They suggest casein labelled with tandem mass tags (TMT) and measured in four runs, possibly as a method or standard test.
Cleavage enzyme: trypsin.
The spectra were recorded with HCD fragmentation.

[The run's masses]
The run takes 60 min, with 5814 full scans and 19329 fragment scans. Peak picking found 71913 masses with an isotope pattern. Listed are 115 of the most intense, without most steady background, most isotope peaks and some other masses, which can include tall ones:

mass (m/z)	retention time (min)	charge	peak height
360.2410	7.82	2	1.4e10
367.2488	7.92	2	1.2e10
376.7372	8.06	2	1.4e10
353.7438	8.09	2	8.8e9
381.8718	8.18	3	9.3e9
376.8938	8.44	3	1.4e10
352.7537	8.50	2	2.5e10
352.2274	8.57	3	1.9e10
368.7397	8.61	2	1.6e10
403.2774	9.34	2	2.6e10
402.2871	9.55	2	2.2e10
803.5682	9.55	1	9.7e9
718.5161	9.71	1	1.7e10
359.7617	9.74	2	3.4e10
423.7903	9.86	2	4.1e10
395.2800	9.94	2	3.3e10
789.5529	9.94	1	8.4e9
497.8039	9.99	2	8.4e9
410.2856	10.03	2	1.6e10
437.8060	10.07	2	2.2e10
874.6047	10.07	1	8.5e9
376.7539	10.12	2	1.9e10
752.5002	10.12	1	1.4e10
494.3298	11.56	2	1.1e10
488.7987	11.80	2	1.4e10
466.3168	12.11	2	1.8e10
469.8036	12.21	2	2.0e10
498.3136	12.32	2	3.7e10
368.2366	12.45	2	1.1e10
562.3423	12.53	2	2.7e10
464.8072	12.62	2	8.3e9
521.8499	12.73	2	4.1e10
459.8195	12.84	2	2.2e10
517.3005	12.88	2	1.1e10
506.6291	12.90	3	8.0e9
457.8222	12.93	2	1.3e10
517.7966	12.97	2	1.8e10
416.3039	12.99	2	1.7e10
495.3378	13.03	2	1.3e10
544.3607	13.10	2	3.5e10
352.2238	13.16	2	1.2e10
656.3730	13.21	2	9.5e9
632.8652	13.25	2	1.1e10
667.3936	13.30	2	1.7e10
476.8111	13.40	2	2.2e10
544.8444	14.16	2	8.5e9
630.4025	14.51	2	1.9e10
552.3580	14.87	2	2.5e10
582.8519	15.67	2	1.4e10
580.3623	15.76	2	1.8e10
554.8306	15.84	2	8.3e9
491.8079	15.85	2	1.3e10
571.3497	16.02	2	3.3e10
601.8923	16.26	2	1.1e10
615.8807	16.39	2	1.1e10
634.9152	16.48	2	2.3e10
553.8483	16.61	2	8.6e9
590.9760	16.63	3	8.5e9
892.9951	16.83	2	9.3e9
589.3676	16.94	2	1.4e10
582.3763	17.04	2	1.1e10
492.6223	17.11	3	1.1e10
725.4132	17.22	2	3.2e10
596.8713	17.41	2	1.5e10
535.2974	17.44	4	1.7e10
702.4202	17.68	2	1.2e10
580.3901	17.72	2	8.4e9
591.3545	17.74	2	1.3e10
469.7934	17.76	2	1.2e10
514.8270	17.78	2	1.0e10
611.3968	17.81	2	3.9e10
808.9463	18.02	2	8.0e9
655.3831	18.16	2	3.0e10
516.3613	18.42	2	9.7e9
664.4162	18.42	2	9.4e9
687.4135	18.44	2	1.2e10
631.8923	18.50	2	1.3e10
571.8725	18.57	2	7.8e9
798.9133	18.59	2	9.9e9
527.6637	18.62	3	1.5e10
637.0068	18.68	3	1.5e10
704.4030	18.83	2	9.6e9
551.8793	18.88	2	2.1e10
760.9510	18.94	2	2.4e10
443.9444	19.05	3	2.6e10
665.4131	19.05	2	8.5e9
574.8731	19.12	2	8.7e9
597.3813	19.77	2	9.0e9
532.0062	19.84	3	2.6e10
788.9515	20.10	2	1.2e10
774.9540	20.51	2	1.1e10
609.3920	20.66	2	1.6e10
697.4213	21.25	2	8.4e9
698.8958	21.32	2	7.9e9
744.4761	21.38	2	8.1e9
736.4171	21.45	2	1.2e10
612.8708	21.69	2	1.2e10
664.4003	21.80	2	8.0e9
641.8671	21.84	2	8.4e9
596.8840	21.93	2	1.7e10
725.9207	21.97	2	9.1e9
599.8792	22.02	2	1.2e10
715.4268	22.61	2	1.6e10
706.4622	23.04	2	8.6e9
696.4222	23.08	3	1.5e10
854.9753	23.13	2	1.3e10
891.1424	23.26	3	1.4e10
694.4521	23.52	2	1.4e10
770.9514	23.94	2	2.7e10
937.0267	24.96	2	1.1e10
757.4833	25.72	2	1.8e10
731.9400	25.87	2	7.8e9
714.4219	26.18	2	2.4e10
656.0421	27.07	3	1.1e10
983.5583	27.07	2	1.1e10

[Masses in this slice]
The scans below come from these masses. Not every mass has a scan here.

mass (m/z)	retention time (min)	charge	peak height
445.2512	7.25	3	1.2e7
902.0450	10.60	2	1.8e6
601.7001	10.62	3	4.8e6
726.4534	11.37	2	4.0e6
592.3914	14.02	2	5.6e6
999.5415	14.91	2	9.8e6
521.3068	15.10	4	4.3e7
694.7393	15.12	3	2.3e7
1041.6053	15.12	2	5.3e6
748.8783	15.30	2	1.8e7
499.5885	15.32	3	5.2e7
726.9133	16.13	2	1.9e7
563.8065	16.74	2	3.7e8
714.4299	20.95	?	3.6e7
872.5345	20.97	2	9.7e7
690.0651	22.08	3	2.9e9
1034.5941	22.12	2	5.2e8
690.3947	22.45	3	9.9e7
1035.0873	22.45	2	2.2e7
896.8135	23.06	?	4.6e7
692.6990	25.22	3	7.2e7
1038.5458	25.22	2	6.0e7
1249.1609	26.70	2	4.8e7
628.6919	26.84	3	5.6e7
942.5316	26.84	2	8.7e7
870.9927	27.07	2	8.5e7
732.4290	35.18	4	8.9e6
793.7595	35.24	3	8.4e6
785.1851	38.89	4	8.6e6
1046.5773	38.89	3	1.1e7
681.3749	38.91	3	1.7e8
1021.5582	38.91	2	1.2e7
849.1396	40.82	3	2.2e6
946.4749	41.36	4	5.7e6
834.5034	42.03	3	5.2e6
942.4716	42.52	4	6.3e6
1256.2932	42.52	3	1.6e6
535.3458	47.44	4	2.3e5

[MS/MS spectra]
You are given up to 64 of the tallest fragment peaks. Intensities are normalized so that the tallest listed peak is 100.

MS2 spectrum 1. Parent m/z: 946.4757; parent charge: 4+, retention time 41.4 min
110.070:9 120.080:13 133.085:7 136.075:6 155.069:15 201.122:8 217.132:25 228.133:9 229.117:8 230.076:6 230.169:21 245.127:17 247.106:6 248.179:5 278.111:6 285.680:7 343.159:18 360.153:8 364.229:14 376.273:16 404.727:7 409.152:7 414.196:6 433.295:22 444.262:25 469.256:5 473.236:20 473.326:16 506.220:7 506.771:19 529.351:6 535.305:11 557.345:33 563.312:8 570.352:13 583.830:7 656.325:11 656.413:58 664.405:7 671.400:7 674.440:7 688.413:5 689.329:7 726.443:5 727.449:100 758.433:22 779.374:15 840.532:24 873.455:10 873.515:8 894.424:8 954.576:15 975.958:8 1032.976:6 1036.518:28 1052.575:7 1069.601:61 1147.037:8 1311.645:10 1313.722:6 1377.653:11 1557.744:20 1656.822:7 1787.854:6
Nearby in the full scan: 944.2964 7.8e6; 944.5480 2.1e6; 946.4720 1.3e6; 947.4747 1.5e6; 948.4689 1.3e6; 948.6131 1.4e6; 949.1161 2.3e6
Ranking:
1) (+229.16)-VDIVAINDPFIDLNYM(+15.99)VYMFQYDSTHGK(+229.16) 0.45
2) (+229.16)-VDIVAINDPFIDLNYMVYM(+15.99)FQYDSTHGK(+229.16) 0.45
Positional isomers that this scan does not fully resolve.
Ion assignments (first sequence):
- imm. H, 110.070
- imm. F, 120.080
- imm. Y, 136.075
- internal DI-CO, 201.122
- internal PF-CO, 217.132
- internal IN, 228.133
- internal DI, 229.117
- internal ND, 230.076
- intact tag, 230.169
- internal PF, 245.127
- internal NY, 278.111
- y(3)(2+), 285.680
- internal IND, 343.159
- internal DPF, 360.153
- y(1), 376.273
- internal AIND, 414.196
- y(2), 433.295
- b(2), 444.262
- internal DPFI, 473.236
- internal DLNY, 506.220
- a(3), 529.351
- b(3), 557.345
- y(3), 570.352
- y(9)(2+), 656.325
- b(4), 656.413
- y(4), 671.400
- b(5), 727.449
- y(5), 758.433
- b(6), 840.532
- y(6), 873.455
- b(7), 954.576
- y(7), 1036.518
- b(8)-NH3, 1052.575
- b(8), 1069.601
- y(9), 1311.645
- b(10), 1313.722
- y(13)-CH4SO, 1787.854

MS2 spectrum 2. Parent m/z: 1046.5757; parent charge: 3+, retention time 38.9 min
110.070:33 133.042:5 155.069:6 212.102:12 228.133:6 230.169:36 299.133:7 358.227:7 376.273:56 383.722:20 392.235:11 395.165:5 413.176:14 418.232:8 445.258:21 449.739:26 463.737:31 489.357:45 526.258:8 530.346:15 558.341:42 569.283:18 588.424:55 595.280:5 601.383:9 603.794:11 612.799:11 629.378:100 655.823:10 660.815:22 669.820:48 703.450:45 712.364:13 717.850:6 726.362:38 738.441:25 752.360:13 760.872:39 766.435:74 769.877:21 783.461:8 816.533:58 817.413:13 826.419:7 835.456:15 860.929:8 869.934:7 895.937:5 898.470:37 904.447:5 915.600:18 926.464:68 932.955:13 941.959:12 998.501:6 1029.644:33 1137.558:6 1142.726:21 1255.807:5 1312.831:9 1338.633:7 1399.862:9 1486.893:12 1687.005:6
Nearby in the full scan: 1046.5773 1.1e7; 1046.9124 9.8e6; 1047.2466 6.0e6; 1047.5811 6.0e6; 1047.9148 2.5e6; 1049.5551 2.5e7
Ranking:
1) (+229.16)-GASIAHC(+57.02)PNSNLSLSSGLLNVLDVLK(+229.16) 0.99
Ion assignments:
- imm. H, 110.070
- imm. C(cam), 133.042
- internal PN, 212.102
- internal NL, 228.133
- intact tag, 230.169
- internal PNS, 299.133
- b(2), 358.227
- y(1), 376.273
- b(6)(2+), 383.722
- internal PNSN, 413.176
- b(3), 445.258
- b(7)(2+), 463.737
- y(2), 489.357
- internal PNSNL, 526.258
- a(4), 530.346
- b(4), 558.341
- b(9)(2+), 569.283
- y(3), 588.424
- a(5), 601.383
- b(10)-H2O(2+), 603.794
- b(10)(2+), 612.799
- b(5), 629.378
- b(11)-H2O(2+), 660.815
- b(11)(2+), 669.820
- y(4), 703.450
- b(12)-NH3(2+), 717.850
- b(12)(2+), 726.362
- a(6), 738.441
- b(13)-H2O(2+), 760.872
- b(6), 766.435
- b(13)(2+), 769.877
- y(5), 816.533
- b(14)-H2O(2+), 817.413
- b(14)(2+), 826.419
- b(15)-H2O(2+), 860.929
- b(15)(2+), 869.934
- a(7), 898.470
- b(16)-H2O(2+), 904.447
- y(6), 915.600
- b(7), 926.464
- b(17)-H2O(2+), 932.955
- b(17)(2+), 941.959
- b(18)(2+), 998.501
- y(7), 1029.644
- b(9), 1137.558
- y(8), 1142.726
- y(9), 1255.807
- y(10), 1312.831
- b(11), 1338.633
- y(11), 1399.862
- y(12), 1486.893
- y(14), 1687.005

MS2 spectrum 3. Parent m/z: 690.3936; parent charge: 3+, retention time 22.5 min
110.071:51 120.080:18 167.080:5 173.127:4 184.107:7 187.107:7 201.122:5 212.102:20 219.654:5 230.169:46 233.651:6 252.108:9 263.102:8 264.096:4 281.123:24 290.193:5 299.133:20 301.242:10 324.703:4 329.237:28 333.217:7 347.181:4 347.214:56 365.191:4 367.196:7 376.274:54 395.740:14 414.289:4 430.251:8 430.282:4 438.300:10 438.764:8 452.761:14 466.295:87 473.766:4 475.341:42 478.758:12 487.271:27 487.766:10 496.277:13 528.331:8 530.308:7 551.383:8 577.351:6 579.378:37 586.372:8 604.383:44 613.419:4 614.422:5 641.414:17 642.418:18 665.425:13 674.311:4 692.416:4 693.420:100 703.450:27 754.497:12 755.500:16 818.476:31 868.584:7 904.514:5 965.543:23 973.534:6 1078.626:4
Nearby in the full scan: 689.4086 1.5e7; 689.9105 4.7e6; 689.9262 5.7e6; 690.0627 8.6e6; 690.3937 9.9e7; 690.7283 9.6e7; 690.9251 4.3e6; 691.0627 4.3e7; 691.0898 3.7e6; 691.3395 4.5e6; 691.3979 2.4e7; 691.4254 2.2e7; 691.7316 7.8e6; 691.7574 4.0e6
Ranking:
1) (+229.16)-VHINPNSLFDVQ(+0.98)VK(+229.16) 0.99
Ion assignments:
- imm. H, 110.071
- imm. F, 120.080
- internal SL-CO, 173.127
- internal NP-CO, 184.107
- internal SL, 201.122
- internal NP, 212.102
- intact tag, 230.169
- b(2)(2+), 233.651
- internal FD, 263.102
- internal PNS-H2O, 281.123
- b(3)(2+), 290.193
- internal PNS, 299.133
- a(1), 301.242
- b(1), 329.237
- b(4)(2+), 347.214
- internal HIN, 365.191
- y(1), 376.274
- b(5)(2+), 395.740
- a(2), 438.300
- b(6)(2+), 452.761
- b(2), 466.295
- y(2), 475.341
- b(7)-H2O(2+), 487.271
- b(7)-NH3(2+), 487.766
- b(7)(2+), 496.277
- a(3), 551.383
- b(3), 579.378
- y(3)-H2O, 586.372
- y(3), 604.383
- a(4), 665.425
- internal PNSLFD, 674.311
- b(4), 693.420
- y(4), 703.450
- y(5), 818.476
- b(6), 904.514
- y(6), 965.543
- b(7)-H2O, 973.534
- y(7), 1078.626

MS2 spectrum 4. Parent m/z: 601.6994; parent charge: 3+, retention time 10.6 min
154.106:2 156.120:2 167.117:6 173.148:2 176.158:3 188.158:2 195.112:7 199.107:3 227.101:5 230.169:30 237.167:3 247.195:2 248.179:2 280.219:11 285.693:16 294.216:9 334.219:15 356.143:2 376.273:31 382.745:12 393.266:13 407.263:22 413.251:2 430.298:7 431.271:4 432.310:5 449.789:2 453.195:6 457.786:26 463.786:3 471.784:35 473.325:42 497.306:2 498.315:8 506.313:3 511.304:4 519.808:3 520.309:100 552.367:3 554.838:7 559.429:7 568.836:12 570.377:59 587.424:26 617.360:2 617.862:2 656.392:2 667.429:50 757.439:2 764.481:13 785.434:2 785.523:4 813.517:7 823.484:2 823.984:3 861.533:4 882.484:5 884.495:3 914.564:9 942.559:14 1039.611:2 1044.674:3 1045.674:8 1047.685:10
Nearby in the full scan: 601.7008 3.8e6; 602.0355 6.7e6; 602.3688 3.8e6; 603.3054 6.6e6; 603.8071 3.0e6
Ranking:
1) (+229.16)-K(+229.16)PEEPPPPPK(+229.16) 0.99
Ion assignments:
- internal PP-CO, 167.117
- internal PP, 195.112
- internal PE-CO, 199.107
- internal PE, 227.101
- intact tag, 230.169
- y(2)(2+), 237.167
- y(3)(2+), 285.693
- b(1)(2+), 294.216
- y(4)(2+), 334.219
- internal PEE, 356.143
- y(1), 376.273
- y(5)(2+), 382.745
- b(3)(2+), 407.263
- y(6)(2+), 431.271
- internal PEEP, 453.195
- b(4)(2+), 471.784
- y(2), 473.325
- b(5)-H2O(2+), 511.304
- b(5)(2+), 520.309
- y(3)-H2O, 552.367
- a(1), 559.429
- b(6)(2+), 568.836
- y(3), 570.377
- b(1), 587.424
- b(7)(2+), 617.360
- b(7)(2+)+i, 617.862
- y(4), 667.429
- y(5), 764.481
- a(3), 785.523
- b(3), 813.517
- y(6), 861.533
- a(4), 914.564
- b(4), 942.559
- b(5), 1039.611

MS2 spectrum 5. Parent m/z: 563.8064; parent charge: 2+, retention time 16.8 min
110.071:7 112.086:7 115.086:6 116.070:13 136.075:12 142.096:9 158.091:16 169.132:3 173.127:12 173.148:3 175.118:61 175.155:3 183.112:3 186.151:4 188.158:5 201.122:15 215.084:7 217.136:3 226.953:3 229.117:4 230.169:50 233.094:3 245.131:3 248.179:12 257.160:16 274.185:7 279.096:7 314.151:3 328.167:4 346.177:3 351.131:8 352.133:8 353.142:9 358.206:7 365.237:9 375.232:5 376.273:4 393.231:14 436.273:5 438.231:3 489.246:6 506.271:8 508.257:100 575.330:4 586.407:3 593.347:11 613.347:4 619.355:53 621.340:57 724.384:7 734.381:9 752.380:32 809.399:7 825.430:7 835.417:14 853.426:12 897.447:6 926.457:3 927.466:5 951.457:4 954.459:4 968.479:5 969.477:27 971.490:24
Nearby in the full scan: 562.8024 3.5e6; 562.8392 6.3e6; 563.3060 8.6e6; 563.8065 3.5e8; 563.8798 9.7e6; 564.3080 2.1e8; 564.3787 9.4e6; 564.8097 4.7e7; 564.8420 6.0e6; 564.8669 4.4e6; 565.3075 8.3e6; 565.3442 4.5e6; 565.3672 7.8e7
Ranking:
1) (+229.16)-YDIMTVR 0.99
Ion assignments:
- imm. R-NH3, 112.086
- imm. Y, 136.075
- y(1)-NH3, 158.091
- internal TV-CO, 173.127
- y(1), 175.118
- internal TV-H2O, 183.112
- internal TV, 201.122
- internal MT-H2O, 215.084
- internal IM-CO, 217.136
- internal DI, 229.117
- intact tag, 230.169
- internal MT, 233.094
- internal IM, 245.131
- y(2)-NH3, 257.160
- y(2), 274.185
- internal IMT-H2O, 328.167
- internal IMT, 346.177
- y(3)-NH3, 358.206
- a(1), 365.237
- y(3), 375.232
- b(1), 393.231
- y(4)-NH3, 489.246
- y(4), 506.271
- b(2), 508.257
- a(3), 593.347
- y(5), 619.355
- b(3), 621.340
- a(4), 724.384
- y(6), 734.381
- b(4), 752.380
- a(5), 825.430
- b(5)-H2O, 835.417
- b(5), 853.426

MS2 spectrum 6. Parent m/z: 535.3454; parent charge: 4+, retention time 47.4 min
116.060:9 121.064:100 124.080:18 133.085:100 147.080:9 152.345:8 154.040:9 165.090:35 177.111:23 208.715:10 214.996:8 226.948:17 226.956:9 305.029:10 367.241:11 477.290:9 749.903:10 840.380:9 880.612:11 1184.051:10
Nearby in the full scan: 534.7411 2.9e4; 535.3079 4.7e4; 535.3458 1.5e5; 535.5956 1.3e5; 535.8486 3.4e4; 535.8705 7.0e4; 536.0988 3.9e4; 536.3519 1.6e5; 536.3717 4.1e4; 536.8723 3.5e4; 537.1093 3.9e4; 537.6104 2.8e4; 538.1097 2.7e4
Ranking: not identified

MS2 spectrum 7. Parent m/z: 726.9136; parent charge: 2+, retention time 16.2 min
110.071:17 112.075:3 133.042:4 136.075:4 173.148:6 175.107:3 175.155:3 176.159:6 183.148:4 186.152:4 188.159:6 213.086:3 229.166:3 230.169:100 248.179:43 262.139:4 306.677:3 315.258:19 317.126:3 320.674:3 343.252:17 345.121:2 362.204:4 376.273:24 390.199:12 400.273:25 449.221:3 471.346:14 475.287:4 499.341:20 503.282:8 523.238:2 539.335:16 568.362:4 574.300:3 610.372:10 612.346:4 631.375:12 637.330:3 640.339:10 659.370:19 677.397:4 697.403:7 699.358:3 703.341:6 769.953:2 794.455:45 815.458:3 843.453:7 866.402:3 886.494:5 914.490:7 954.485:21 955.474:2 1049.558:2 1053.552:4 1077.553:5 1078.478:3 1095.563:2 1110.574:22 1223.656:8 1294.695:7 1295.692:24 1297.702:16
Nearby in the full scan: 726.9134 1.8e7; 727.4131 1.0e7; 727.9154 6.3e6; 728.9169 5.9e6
Ranking:
1) (+229.16)-IGVC(+57.02)PSAYK(+229.16) 0.99
Ion assignments:
- imm. C(cam), 133.042
- imm. Y, 136.075
- intact tag, 230.169
- a(1), 315.258
- internal GVC(+57.02), 317.126
- b(1), 343.252
- internal C(+57.02)PS, 345.121
- y(1), 376.273
- b(2), 400.273
- a(3), 471.346
- b(3), 499.341
- y(2), 539.335
- y(3), 610.372
- a(4), 631.375
- b(4), 659.370
- y(4), 697.403
- y(5), 794.455
- a(6), 815.458
- b(6), 843.453
- a(7), 886.494
- b(7), 914.490
- y(6), 954.485
- a(8), 1049.558
- y(7), 1053.552
- b(8), 1077.553
- y(8), 1110.574

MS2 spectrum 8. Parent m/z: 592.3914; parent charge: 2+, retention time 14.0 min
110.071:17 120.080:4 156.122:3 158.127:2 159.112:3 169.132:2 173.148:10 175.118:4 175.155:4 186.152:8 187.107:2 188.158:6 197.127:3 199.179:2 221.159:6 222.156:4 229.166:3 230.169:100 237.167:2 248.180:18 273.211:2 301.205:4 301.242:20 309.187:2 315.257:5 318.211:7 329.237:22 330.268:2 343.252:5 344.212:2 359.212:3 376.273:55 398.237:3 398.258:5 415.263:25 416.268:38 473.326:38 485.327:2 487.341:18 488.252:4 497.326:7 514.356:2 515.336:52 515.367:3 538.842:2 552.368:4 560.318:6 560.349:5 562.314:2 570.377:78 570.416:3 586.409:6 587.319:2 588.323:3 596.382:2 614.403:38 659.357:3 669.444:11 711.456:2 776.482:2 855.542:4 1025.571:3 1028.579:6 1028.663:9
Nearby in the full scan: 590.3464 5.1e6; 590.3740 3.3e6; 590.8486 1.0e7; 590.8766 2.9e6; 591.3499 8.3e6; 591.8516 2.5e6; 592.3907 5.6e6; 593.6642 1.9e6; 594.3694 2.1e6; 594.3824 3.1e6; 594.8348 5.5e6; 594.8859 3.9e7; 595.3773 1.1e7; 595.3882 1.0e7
Ranking:
1) (+229.16)-VSVVPPK(+229.16) 0.98
Ion assignments:
- internal SV-CO, 159.112
- internal VP-CO, 169.132
- internal SV, 187.107
- internal VP, 197.127
- intact tag, 230.169
- a(1), 301.242
- b(1), 329.237
- y(1), 376.273
- b(2)-H2O, 398.258
- b(2), 416.268
- y(2), 473.326
- a(3), 487.341
- b(3)-H2O, 497.326
- b(3), 515.336
- y(3)-H2O, 552.368
- y(3), 570.377
- a(4), 586.409
- b(4), 614.403
- y(4), 669.444
- b(5), 711.456
- y(6), 855.542

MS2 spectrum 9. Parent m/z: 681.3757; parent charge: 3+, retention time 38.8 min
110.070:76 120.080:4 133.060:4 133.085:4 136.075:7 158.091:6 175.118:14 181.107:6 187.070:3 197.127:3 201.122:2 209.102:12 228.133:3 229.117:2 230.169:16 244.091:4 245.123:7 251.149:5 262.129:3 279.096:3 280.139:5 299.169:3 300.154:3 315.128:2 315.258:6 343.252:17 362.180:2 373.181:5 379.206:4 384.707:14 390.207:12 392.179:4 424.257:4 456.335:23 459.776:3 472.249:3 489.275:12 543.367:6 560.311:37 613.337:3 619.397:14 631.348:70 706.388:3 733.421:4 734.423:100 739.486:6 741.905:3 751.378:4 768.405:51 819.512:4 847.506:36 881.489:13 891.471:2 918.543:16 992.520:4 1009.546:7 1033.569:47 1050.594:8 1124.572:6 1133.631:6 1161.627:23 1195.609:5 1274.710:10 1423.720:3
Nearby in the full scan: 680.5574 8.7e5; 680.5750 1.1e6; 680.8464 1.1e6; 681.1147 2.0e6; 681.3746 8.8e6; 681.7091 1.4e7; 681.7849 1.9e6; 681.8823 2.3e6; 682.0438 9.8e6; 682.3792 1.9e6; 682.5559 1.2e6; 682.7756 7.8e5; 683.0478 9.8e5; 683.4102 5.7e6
Ranking:
1) (+229.16)-LLYDLADQLHAAVGASR 0.99
Ion assignments:
- imm. H, 110.070
- imm. Y, 136.075
- y(1)-NH3, 158.091
- y(1), 175.118
- internal HA-CO, 181.107
- internal AD, 187.070
- internal DL-CO, 201.122
- internal HA, 209.102
- internal AVG, 228.133
- internal DL, 229.117
- intact tag, 230.169
- internal DQ, 244.091
- y(2)-NH3, 245.123
- internal LH, 251.149
- internal YD, 279.096
- internal HAA, 280.139
- internal AAVG, 299.169
- internal DLA, 300.154
- internal ADQ, 315.128
- a(1), 315.258
- b(1), 343.252
- y(4)-NH3, 373.181
- internal QLH, 379.206
- y(8)(2+), 384.707
- y(4), 390.207
- internal LYD, 392.179
- b(2), 456.335
- y(5)-NH3, 472.249
- y(5), 489.275
- y(6), 560.311
- y(7)-H2O, 613.337
- b(3), 619.397
- y(7), 631.348
- b(10)(2+), 706.388
- b(4), 734.423
- b(11)(2+), 741.905
- y(8)-NH3, 751.378
- y(8), 768.405
- a(5), 819.512
- b(5), 847.506
- y(9), 881.489
- b(6), 918.543
- y(10)-NH3, 992.520
- y(10), 1009.546
- b(7), 1033.569
- y(11), 1124.572
- a(8), 1133.631
- b(8), 1161.627
- y(12), 1195.609
- b(9), 1274.710
- y(14), 1423.720

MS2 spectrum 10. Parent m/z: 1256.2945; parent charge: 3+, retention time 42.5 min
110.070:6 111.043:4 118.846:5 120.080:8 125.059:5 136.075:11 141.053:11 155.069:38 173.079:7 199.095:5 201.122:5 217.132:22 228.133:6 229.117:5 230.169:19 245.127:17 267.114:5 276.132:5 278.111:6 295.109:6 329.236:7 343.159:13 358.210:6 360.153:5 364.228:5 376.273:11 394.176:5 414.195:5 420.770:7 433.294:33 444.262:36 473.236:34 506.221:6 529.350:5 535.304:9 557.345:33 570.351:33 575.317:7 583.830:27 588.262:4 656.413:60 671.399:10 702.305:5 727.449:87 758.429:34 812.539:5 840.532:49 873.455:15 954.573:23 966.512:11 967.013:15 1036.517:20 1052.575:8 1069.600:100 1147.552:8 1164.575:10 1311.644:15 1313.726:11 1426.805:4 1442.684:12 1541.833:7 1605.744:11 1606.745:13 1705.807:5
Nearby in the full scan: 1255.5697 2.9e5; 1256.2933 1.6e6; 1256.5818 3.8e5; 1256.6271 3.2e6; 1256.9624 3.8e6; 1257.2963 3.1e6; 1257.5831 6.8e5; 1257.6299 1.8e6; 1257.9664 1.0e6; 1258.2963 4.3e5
Ranking:
1) (+229.16)-VDIVAINDPFIDLNYMVYMFQYDSTHGK(+229.16) 0.99
Ion assignments:
- imm. H, 110.070
- imm. F, 120.080
- imm. Y, 136.075
- internal DI-CO, 201.122
- internal PF-CO, 217.132
- internal IN, 228.133
- internal DI, 229.117
- intact tag, 230.169
- internal PF, 245.127
- internal YM-CO, 267.114
- internal FQ, 276.132
- internal NY, 278.111
- internal YM, 295.109
- b(1), 329.236
- internal IND, 343.159
- internal PFI, 358.210
- internal DPF, 360.153
- y(1), 376.273
- internal YMV, 394.176
- internal AIND, 414.195
- y(2), 433.294
- b(2), 444.262
- internal DPFI, 473.236
- internal DLNY, 506.221
- a(3), 529.350
- b(3), 557.345
- y(3), 570.351
- b(4), 656.413
- y(4), 671.399
- b(5), 727.449
- y(5), 758.429
- a(6), 812.539
- b(6), 840.532
- y(6), 873.455
- b(7), 954.573
- y(7), 1036.517
- b(8)-NH3, 1052.575
- b(8), 1069.600
- y(8)-NH3, 1147.552
- y(8), 1164.575
- y(9), 1311.644
- b(10), 1313.726
- b(11), 1426.805
- y(10), 1442.684
- b(12), 1541.833
- y(11), 1605.744
- y(11)+i, 1606.745

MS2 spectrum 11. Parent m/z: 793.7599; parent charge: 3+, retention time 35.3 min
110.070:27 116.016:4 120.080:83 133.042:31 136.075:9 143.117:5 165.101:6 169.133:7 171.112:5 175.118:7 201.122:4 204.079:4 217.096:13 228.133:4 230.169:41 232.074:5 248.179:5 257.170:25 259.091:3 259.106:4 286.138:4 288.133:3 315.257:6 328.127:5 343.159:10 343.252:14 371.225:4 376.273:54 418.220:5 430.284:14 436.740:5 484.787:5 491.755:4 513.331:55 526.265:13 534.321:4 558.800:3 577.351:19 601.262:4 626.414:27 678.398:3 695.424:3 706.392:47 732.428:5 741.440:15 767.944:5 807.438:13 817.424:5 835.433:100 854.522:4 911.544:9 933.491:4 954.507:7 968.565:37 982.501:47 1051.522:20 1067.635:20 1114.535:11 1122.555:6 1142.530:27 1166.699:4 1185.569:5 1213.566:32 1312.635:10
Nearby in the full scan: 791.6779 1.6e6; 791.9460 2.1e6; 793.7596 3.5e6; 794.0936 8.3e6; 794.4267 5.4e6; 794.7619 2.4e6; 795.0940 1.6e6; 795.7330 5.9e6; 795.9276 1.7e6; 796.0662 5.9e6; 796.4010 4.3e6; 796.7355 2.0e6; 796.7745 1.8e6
Ranking:
1) (+229.16)-ISFEEFC(+57.02)AVVGGLDIHK(+229.16) 0.99
Ion assignments:
- imm. H, 110.070
- imm. F, 120.080
- imm. C(cam), 133.042
- internal AV-CO, 143.117
- internal AV, 171.112
- internal C(+57.02)A-CO, 204.079
- internal GGL, 228.133
- intact tag, 230.169
- internal C(+57.02)A, 232.074
- y(2)(2+), 257.170
- internal EE, 259.091
- internal GLD, 286.138
- a(1), 315.257
- internal GGLD, 343.159
- b(1), 343.252
- y(4)(2+), 371.225
- y(1), 376.273
- b(2), 430.284
- y(7)(2+), 484.787
- y(2), 513.331
- y(8)(2+), 534.321
- b(3), 577.351
- y(3), 626.414
- a(4), 678.398
- b(4), 706.392
- y(4), 741.440
- a(5), 807.438
- b(5)-H2O, 817.424
- b(5), 835.433
- y(5), 854.522
- y(6), 911.544
- a(6), 954.507
- y(7), 968.565
- b(6), 982.501
- y(8), 1067.635
- a(7), 1114.535
- b(7), 1142.530
- y(9), 1166.699
- a(8), 1185.569
- b(8), 1213.566
- b(9), 1312.635

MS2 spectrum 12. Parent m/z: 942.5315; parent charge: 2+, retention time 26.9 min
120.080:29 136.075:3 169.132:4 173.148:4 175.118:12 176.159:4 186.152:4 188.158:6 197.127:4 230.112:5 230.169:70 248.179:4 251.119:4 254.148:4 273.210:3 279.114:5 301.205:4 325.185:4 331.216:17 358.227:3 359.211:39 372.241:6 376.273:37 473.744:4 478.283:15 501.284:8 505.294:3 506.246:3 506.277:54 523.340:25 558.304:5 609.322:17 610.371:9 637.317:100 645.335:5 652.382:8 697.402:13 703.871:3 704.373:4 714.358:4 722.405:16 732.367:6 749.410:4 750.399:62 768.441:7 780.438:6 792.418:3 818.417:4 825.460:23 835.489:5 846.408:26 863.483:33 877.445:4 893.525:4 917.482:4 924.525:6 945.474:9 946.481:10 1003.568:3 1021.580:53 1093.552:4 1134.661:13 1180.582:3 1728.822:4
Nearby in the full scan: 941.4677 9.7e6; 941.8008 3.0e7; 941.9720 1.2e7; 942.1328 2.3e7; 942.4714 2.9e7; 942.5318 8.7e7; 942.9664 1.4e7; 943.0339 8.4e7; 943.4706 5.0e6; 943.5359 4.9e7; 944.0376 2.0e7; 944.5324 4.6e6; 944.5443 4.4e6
Ranking:
1) (+229.16)-EFMILPVGASSFK(+229.16) 0.99
Ion assignments:
- imm. F, 120.080
- internal PV-CO, 169.132
- internal PV, 197.127
- intact tag, 230.169
- internal FM-CO, 251.119
- internal PVG, 254.148
- internal FM, 279.114
- internal PVGA, 325.185
- a(1), 331.216
- b(1), 359.211
- y(1), 376.273
- a(2), 478.283
- b(2), 506.277
- y(2), 523.340
- a(3), 609.322
- y(3), 610.371
- b(3), 637.317
- y(4), 697.402
- a(4), 722.405
- b(4), 750.399
- y(5), 768.441
- y(6), 825.460
- a(5), 835.489
- b(5), 863.483
- y(7), 924.525
- y(8)-H2O, 1003.568
- y(8), 1021.580
- y(9), 1134.661

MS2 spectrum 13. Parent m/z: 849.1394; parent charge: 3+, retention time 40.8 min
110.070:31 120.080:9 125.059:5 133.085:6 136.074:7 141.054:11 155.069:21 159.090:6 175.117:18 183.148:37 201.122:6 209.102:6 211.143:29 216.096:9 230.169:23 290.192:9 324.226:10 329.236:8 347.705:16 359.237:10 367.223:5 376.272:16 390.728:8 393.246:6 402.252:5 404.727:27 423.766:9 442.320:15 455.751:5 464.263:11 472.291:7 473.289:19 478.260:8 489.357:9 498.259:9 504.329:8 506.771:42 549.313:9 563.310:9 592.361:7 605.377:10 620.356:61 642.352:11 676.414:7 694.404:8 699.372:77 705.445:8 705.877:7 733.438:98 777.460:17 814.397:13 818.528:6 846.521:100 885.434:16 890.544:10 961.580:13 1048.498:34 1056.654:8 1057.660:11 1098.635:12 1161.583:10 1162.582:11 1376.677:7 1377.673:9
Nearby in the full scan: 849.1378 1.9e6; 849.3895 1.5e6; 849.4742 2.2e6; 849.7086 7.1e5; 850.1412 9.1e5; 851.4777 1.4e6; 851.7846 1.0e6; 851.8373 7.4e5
Ranking:
1) (+229.16)-TAAFLLPILSQIYADGPGEALR 0.99
Ion assignments:
- imm. F, 120.080
- imm. Y, 136.074
- y(1), 175.117
- internal LP-CO, 183.148
- internal LS, 201.122
- internal LP, 211.143
- internal SQ, 216.096
- intact tag, 230.169
- internal LLP, 324.226
- y(3), 359.237
- b(2), 402.252
- b(3), 473.289
- a(4), 592.361
- b(4), 620.356
- y(6), 642.352
- y(7), 699.372
- a(5), 705.445
- b(5), 733.438
- y(8), 814.397
- a(6), 818.528
- b(6), 846.521
- y(9), 885.434
- y(10), 1048.498
- b(8), 1056.654
- b(8)+i, 1057.660
- y(11), 1161.583
- y(11)+i, 1162.582
- y(13), 1376.677
- y(13)+i, 1377.673

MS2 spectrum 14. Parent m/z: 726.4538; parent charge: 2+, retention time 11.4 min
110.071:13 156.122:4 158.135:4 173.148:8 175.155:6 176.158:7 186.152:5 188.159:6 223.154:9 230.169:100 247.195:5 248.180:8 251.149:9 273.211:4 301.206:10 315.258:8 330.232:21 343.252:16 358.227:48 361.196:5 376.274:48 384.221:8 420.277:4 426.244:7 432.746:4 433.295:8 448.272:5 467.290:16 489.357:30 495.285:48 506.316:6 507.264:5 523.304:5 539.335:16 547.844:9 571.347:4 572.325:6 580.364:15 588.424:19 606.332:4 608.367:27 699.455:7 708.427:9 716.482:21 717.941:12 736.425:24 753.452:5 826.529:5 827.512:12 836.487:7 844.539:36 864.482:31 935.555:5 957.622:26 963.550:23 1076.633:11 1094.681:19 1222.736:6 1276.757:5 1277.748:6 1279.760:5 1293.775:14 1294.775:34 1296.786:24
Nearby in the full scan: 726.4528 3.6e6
Ranking:
1) (+229.16)-QHLQQVLK(+229.16) 0.99
Ion assignments:
- imm. H, 110.071
- internal HL-CO, 223.154
- intact tag, 230.169
- internal HL, 251.149
- a(1), 330.232
- b(1), 358.227
- y(1), 376.274
- b(5)(2+), 432.746
- a(2), 467.290
- y(2), 489.357
- b(2), 495.285
- internal HLQQ, 507.264
- y(7)-NH3(2+), 539.335
- y(7)(2+), 547.844
- y(3), 588.424
- b(3), 608.367
- y(4)-NH3, 699.455
- a(4), 708.427
- y(4), 716.482
- parent-NH3(2+), 717.941
- b(4), 736.425
- y(5)-NH3, 827.512
- a(5), 836.487
- y(5), 844.539
- b(5), 864.482
- a(6), 935.555
- y(6), 957.622
- b(6), 963.550
- b(7), 1076.633
- y(7), 1094.681

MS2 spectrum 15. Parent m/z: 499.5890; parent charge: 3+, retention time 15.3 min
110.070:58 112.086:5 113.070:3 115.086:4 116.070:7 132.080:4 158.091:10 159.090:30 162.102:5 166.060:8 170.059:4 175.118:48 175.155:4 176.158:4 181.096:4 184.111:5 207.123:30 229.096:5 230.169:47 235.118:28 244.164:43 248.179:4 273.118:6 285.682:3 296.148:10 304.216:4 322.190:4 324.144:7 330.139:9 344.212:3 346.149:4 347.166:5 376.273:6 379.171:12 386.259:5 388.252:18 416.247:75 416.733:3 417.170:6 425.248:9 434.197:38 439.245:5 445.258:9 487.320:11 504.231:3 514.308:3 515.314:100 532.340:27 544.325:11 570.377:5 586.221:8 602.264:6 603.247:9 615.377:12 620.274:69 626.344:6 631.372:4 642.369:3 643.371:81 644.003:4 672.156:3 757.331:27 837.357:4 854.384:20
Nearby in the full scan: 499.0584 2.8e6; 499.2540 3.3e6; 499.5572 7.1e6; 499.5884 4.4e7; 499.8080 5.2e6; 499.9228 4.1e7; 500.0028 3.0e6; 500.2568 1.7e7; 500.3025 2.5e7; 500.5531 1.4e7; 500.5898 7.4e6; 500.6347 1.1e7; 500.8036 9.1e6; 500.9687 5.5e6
Ranking:
1) (+229.16)-WVQPHWSGDR 0.99
Ion assignments:
- imm. H, 110.070
- imm. R-NH3, 112.086
- y(1)-NH3, 158.091
- imm. W, 159.090
- y(1), 175.118
- internal PH-CO, 207.123
- intact tag, 230.169
- internal PH, 235.118
- y(2)-NH3, 273.118
- internal HW-CO, 296.148
- internal HW, 324.144
- y(3)-NH3, 330.139
- y(3), 347.166
- y(6)(2+), 379.171
- a(1), 388.252
- b(1), 416.247
- y(4)-NH3, 417.170
- y(4), 434.197
- b(5)(2+), 439.245
- a(2), 487.320
- b(2), 515.314
- y(5)-H2O, 602.264
- y(5)-NH3, 603.247
- a(3), 615.377
- y(5), 620.274
- b(3)-NH3, 626.344
- b(3), 643.371
- y(6), 757.331
- y(7)-NH3, 837.357
- y(7), 854.384

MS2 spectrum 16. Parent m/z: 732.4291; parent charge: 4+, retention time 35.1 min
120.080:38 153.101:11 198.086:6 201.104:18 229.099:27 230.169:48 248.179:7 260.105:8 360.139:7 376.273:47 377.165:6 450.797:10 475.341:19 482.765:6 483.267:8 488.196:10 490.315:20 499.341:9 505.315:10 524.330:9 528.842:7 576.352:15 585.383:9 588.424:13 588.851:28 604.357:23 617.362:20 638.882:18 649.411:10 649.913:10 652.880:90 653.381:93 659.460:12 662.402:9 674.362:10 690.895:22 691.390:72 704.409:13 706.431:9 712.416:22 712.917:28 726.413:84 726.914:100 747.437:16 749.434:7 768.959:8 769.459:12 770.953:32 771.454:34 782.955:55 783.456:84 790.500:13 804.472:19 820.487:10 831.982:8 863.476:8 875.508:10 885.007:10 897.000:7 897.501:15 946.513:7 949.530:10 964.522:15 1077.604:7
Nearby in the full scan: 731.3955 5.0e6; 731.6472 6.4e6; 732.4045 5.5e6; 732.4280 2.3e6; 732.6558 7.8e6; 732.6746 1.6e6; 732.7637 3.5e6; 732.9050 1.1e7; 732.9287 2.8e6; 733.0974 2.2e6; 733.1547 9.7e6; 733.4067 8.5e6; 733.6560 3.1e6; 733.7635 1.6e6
Ranking:
1) (+229.16)-K(+229.16)LENLLQGGEVEEVILQAEK(+229.16) 0.90
Ion assignments:
- intact tag, 230.169
- y(1), 376.273
- y(2), 505.315
- b(5)(2+), 528.842
- y(3), 576.352
- b(6)(2+), 585.383
- b(7)(2+), 649.411
- b(7)(2+)+i, 649.913
- y(4), 704.409
- b(9)(2+), 706.431
- b(10)(2+), 770.953
- b(10)(2+)+i, 771.454
- b(11)(2+), 820.487
- b(12)(2+), 885.007
- b(13)(2+), 949.530

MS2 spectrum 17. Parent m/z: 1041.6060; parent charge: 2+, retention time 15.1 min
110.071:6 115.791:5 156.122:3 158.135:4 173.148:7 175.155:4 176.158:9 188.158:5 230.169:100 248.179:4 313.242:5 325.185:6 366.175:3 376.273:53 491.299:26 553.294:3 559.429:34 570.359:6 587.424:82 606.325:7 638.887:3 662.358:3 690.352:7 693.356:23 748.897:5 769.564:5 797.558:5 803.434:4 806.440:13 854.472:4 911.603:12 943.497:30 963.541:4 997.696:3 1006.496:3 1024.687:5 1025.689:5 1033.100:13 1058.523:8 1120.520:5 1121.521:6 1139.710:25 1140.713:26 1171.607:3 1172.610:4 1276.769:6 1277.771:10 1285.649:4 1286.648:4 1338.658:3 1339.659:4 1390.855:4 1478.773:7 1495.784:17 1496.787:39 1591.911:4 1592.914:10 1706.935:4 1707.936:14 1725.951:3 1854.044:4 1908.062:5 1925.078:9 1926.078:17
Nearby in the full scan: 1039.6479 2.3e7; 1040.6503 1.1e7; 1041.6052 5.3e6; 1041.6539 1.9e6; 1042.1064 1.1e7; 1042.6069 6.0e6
Ranking:
1) (+229.16)-K(+229.16)PLNIDHLSDDK(+229.16) 0.99
Ion assignments:
- imm. H, 110.071
- intact tag, 230.169
- internal PLN, 325.185
- internal IDH, 366.175
- y(1), 376.273
- y(2), 491.299
- internal PLNID, 553.294
- a(1), 559.429
- b(6)(2+), 570.359
- b(1), 587.424
- y(3), 606.325
- b(7)(2+), 638.887
- internal PLNIDH, 690.352
- y(4), 693.356
- a(3), 769.564
- b(3), 797.558
- y(5), 806.440
- b(4), 911.603
- y(6), 943.497
- b(5), 1024.687
- b(5)+i, 1025.689
- parent-NH3(2+), 1033.100
- y(7), 1058.523
- b(6), 1139.710
- b(6)+i, 1140.713
- y(8), 1171.607
- b(7), 1276.769
- y(9), 1285.649
- y(9)+i, 1286.648
- y(11), 1495.784
- b(10), 1591.911
- b(11), 1706.935

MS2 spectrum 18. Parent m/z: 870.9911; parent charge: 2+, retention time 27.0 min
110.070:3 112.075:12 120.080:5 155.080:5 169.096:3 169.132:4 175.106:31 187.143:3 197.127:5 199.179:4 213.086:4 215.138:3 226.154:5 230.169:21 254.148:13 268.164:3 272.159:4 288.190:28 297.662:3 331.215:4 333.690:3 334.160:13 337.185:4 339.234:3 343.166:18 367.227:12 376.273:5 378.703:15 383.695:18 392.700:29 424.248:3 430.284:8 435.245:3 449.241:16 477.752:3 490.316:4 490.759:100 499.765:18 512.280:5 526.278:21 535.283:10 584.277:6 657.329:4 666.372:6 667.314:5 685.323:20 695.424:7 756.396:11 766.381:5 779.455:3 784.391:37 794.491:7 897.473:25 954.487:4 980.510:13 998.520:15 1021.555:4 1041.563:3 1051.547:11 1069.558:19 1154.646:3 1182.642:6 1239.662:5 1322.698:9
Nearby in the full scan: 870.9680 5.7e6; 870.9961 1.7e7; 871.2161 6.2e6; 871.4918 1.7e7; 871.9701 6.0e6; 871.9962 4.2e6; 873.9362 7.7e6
Ranking: none found

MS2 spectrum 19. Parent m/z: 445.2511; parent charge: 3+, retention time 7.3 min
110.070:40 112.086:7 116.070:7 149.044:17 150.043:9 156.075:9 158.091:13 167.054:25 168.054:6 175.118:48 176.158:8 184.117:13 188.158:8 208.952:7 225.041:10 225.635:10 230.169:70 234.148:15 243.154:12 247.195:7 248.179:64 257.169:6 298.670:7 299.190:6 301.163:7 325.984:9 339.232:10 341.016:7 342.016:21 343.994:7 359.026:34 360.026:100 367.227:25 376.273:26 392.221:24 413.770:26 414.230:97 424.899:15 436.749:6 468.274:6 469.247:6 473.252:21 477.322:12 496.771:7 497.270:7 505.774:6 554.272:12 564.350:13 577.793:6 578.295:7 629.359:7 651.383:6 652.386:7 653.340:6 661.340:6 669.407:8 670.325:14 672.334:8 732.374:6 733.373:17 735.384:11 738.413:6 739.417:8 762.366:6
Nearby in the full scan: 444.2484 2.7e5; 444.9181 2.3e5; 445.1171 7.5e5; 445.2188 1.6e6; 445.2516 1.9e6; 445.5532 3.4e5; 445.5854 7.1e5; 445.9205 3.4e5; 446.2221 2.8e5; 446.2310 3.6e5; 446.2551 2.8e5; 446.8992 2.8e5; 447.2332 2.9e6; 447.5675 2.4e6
Ranking:
1) (+229.16)-HTQSSSTK(+229.16) 0.99
Ion assignments:
- imm. H, 110.070
- b(1)(2+), 184.117
- b(2)-H2O(2+), 225.635
- intact tag, 230.169
- b(3)(2+), 298.670
- a(1), 339.232
- b(1), 367.227
- y(1), 376.273
- b(2), 468.274
- y(2), 477.322
- y(3), 564.350
- y(4), 651.383
- y(5), 738.413

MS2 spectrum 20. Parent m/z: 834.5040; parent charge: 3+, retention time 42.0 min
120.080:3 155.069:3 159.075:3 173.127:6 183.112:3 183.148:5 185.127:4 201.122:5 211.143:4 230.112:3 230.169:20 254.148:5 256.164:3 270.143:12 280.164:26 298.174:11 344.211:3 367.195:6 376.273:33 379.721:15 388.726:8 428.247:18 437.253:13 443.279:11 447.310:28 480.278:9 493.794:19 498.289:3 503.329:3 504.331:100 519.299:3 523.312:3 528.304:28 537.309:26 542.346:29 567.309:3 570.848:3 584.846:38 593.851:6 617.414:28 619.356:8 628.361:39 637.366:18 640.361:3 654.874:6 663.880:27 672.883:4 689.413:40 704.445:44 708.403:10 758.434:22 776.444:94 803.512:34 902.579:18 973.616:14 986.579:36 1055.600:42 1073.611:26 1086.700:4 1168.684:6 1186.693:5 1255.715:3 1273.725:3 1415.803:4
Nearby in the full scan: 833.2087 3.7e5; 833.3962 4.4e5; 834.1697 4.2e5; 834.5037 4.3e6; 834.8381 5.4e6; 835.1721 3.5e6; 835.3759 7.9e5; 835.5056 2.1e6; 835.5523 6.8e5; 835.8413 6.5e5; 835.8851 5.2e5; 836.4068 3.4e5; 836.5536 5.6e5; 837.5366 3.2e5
Ranking:
1) (+229.16)-NVVFSPLSISAALAVVSLGAK(+229.16) 0.99
Ion assignments:
- imm. F, 120.080
- internal SA, 159.075
- internal LS-CO, 173.127
- internal LS-H2O, 183.112
- internal PL-CO, 183.148
- internal AL, 185.127
- internal LS, 201.122
- internal PL, 211.143
- internal SAA, 230.112
- intact tag, 230.169
- internal AAL, 256.164
- internal SPL-H2O, 280.164
- internal SPL, 298.174
- b(1), 344.211
- y(1), 376.273
- b(2), 443.279
- y(2), 447.310
- internal PLSIS, 498.289
- y(3), 504.331
- b(3), 542.346
- y(4), 617.414
- b(4), 689.413
- y(5), 704.445
- b(5)-H2O, 758.434
- b(5), 776.444
- y(6), 803.512
- y(7), 902.579
- y(8), 973.616
- b(7), 986.579
- b(8)-H2O, 1055.600
- b(8), 1073.611
- y(9), 1086.700
- b(9)-H2O, 1168.684
- b(9), 1186.693
- b(10)-H2O, 1255.715
- b(10), 1273.725
- b(12), 1415.803

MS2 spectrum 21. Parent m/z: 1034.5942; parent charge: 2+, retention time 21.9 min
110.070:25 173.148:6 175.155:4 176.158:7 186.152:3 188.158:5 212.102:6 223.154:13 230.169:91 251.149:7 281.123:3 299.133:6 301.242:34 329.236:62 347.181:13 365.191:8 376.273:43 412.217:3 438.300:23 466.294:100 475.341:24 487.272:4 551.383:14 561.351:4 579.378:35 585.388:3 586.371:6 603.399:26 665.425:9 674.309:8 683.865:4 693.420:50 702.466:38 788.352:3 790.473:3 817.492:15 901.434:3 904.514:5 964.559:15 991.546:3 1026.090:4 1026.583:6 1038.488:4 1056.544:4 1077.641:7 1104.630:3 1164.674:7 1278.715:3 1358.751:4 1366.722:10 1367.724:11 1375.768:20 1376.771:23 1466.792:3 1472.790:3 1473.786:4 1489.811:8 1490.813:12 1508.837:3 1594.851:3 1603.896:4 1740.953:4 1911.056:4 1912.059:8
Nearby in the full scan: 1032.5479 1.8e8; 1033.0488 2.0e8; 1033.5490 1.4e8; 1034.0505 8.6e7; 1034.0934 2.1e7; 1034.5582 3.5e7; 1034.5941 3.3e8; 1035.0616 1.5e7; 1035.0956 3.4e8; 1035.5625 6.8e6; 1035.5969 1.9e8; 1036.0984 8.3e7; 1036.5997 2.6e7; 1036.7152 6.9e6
Against scan 3, the neutral mass is about 0.99 Da lighter. Recurring here: that scan's b(1), b(2), b(3), b(4), b(6), y(1) and y(2). Shifted by that mass: that scan's y(3) to 603.399, y(4) to 702.466, y(5) to 817.492, y(6) to 964.559, y(7) to 1077.641.
Ranking:
1) (+229.16)-VHINPNSLFDVQVK(+229.16) 0.99
Ion assignments:
- imm. H, 110.070
- internal NP, 212.102
- internal HI-CO, 223.154
- intact tag, 230.169
- internal HI, 251.149
- internal PNS-H2O, 281.123
- internal PNS, 299.133
- a(1), 301.242
- b(1), 329.236
- internal HIN, 365.191
- y(1), 376.273
- internal PNSL, 412.217
- a(2), 438.300
- b(2), 466.294
- y(2), 475.341
- b(7)-H2O(2+), 487.272
- a(3), 551.383
- b(3), 579.378
- y(3)-H2O, 585.388
- y(3)-NH3, 586.371
- y(3), 603.399
- a(4), 665.425
- internal PNSLFD, 674.309
- b(10)(2+), 683.865
- b(4), 693.420
- y(4), 702.466
- b(5), 790.473
- y(5), 817.492
- b(6), 904.514
- y(6), 964.559
- b(7), 991.546
- parent-NH3(2+), 1026.090
- parent-NH3(2+)+i, 1026.583
- y(7), 1077.641
- b(8), 1104.630
- y(8), 1164.674
- y(9), 1278.715
- y(10)-NH3, 1358.751
- b(10), 1366.722
- b(10)+i, 1367.724
- y(10), 1375.768
- y(10)+i, 1376.771
- y(11)-NH3, 1472.790
- y(11)-NH3+i, 1473.786
- y(11), 1489.811
- y(11)+i, 1490.813

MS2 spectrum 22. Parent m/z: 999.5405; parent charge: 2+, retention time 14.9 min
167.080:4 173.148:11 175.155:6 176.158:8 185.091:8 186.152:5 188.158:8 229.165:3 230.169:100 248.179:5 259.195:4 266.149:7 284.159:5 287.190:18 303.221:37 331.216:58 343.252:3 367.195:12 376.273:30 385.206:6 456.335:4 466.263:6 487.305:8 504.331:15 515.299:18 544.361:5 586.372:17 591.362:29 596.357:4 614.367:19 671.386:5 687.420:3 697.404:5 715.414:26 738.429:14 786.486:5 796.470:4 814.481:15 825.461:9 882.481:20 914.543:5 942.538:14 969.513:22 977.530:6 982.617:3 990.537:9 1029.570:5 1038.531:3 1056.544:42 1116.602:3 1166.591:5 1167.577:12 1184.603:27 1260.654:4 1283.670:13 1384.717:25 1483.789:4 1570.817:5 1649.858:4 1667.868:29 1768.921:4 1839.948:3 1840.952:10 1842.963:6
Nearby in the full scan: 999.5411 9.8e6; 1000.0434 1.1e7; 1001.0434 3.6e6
Ranking:
1) (+229.16)-TPSVTVQSSGSFSQK(+229.16) 0.99
Ion assignments:
- internal PS-H2O, 167.080
- internal PS, 185.091
- intact tag, 230.169
- internal PSV-H2O, 266.149
- internal PSV, 284.159
- a(1), 303.221
- b(1), 331.216
- y(1), 376.273
- internal PSVT, 385.206
- a(3), 487.305
- y(2), 504.331
- b(3), 515.299
- a(4), 586.372
- y(3), 591.362
- b(4)-H2O, 596.357
- b(4), 614.367
- a(5), 687.420
- b(5)-H2O, 697.404
- b(5), 715.414
- y(4), 738.429
- a(6), 786.486
- b(6)-H2O, 796.470
- b(6), 814.481
- y(5), 825.461
- y(6), 882.481
- a(7), 914.543
- b(7), 942.538
- y(7), 969.513
- parent-H2O(2+), 990.537
- b(8), 1029.570
- y(8)-H2O, 1038.531
- y(8), 1056.544
- b(9), 1116.602
- y(9)-H2O, 1166.591
- y(9)-NH3, 1167.577
- y(9), 1184.603
- b(11), 1260.654
- y(10), 1283.670
- y(11), 1384.717
- y(12), 1483.789
- y(13), 1570.817
- y(14)-H2O, 1649.858
- y(14), 1667.868

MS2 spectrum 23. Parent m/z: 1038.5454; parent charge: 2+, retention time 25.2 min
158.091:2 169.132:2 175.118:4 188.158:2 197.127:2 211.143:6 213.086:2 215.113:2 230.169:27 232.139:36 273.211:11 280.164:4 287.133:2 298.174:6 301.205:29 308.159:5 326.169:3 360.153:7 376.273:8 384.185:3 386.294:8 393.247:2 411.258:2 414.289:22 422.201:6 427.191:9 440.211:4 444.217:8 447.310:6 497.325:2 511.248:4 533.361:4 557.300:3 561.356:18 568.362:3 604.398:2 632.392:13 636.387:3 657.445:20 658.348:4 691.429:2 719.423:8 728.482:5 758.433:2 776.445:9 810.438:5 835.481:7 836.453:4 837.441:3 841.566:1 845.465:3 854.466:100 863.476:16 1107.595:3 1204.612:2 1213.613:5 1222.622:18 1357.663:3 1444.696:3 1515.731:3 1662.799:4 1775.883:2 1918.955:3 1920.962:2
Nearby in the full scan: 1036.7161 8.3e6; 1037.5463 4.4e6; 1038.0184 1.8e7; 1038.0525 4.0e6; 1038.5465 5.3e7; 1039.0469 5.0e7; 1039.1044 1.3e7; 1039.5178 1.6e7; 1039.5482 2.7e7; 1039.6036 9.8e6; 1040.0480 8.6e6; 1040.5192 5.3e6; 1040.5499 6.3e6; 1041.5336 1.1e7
Ranking:
1) (+229.16)-AIFASGSPFDPVTLPDGR 0.99
Ion assignments:
- y(1)-NH3, 158.091
- internal PV-CO, 169.132
- y(1), 175.118
- internal PV, 197.127
- internal LP, 211.143
- internal DP, 213.086
- y(2)-NH3, 215.113
- intact tag, 230.169
- y(2), 232.139
- a(1), 273.211
- internal PVT-H2O, 280.164
- internal PVT, 298.174
- b(1), 301.205
- internal LPD, 326.169
- internal PFD, 360.153
- a(2), 386.294
- internal PVTL, 411.258
- b(2), 414.289
- y(4)-NH3, 427.191
- y(4), 444.217
- a(3), 533.361
- y(5), 557.300
- b(3), 561.356
- a(4), 604.398
- b(4), 632.392
- y(6), 658.348
- a(5), 691.429
- b(5), 719.423
- b(6)-H2O, 758.433
- b(6), 776.445
- a(7), 835.481
- y(8)-H2O, 836.453
- y(8)-NH3, 837.441
- b(7)-H2O, 845.465
- y(8), 854.466
- b(7), 863.476
- b(9), 1107.595
- b(10)-H2O, 1204.612
- y(11), 1213.613
- b(10), 1222.622
- y(13), 1357.663
- y(14), 1444.696
- y(15), 1515.731
- y(16), 1662.799
- y(17), 1775.883

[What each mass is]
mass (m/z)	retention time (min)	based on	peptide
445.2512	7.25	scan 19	(+229.16)-HTQSSSTK(+229.16)
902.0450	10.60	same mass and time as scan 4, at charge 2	(+229.16)-K(+229.16)PEEPPPPPK(+229.16)
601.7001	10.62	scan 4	(+229.16)-K(+229.16)PEEPPPPPK(+229.16)
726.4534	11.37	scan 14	(+229.16)-QHLQQVLK(+229.16)
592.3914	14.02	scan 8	(+229.16)-VSVVPPK(+229.16)
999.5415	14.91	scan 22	(+229.16)-TPSVTVQSSGSFSQK(+229.16)
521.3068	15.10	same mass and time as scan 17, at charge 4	(+229.16)-K(+229.16)PLNIDHLSDDK(+229.16)
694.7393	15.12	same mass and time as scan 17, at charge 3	(+229.16)-K(+229.16)PLNIDHLSDDK(+229.16)
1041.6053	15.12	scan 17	(+229.16)-K(+229.16)PLNIDHLSDDK(+229.16)
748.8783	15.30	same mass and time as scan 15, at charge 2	(+229.16)-WVQPHWSGDR
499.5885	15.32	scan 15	(+229.16)-WVQPHWSGDR
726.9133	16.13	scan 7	(+229.16)-IGVC(+57.02)PSAYK(+229.16)
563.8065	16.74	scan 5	(+229.16)-YDIMTVR
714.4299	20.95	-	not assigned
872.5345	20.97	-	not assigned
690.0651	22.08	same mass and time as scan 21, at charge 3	(+229.16)-VHINPNSLFDVQVK(+229.16)
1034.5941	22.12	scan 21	(+229.16)-VHINPNSLFDVQVK(+229.16)
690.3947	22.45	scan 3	(+229.16)-VHINPNSLFDVQ(+0.98)VK(+229.16)
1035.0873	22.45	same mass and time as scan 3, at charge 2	(+229.16)-VHINPNSLFDVQ(+0.98)VK(+229.16)
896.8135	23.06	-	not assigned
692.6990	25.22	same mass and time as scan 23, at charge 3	(+229.16)-AIFASGSPFDPVTLPDGR
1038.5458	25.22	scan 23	(+229.16)-AIFASGSPFDPVTLPDGR
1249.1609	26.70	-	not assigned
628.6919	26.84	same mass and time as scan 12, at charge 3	(+229.16)-EFMILPVGASSFK(+229.16)
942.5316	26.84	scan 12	(+229.16)-EFMILPVGASSFK(+229.16)
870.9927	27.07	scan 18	not assigned
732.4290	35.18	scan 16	(+229.16)-K(+229.16)LENLLQGGEVEEVILQAEK(+229.16)
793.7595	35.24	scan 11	(+229.16)-ISFEEFC(+57.02)AVVGGLDIHK(+229.16)
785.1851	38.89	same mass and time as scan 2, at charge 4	(+229.16)-GASIAHC(+57.02)PNSNLSLSSGLLNVLDVLK(+229.16)
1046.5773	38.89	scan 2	(+229.16)-GASIAHC(+57.02)PNSNLSLSSGLLNVLDVLK(+229.16)
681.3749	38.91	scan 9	(+229.16)-LLYDLADQLHAAVGASR
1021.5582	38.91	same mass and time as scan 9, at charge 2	(+229.16)-LLYDLADQLHAAVGASR
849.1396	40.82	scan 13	(+229.16)-TAAFLLPILSQIYADGPGEALR
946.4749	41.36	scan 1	(+229.16)-VDIVAINDPFIDLNYM(+15.99)VYMFQYDSTHGK(+229.16) (site uncertain)
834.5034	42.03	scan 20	(+229.16)-NVVFSPLSISAALAVVSLGAK(+229.16)
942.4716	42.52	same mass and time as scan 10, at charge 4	(+229.16)-VDIVAINDPFIDLNYMVYMFQYDSTHGK(+229.16)
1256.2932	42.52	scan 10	(+229.16)-VDIVAINDPFIDLNYMVYMFQYDSTHGK(+229.16)
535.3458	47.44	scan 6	not assigned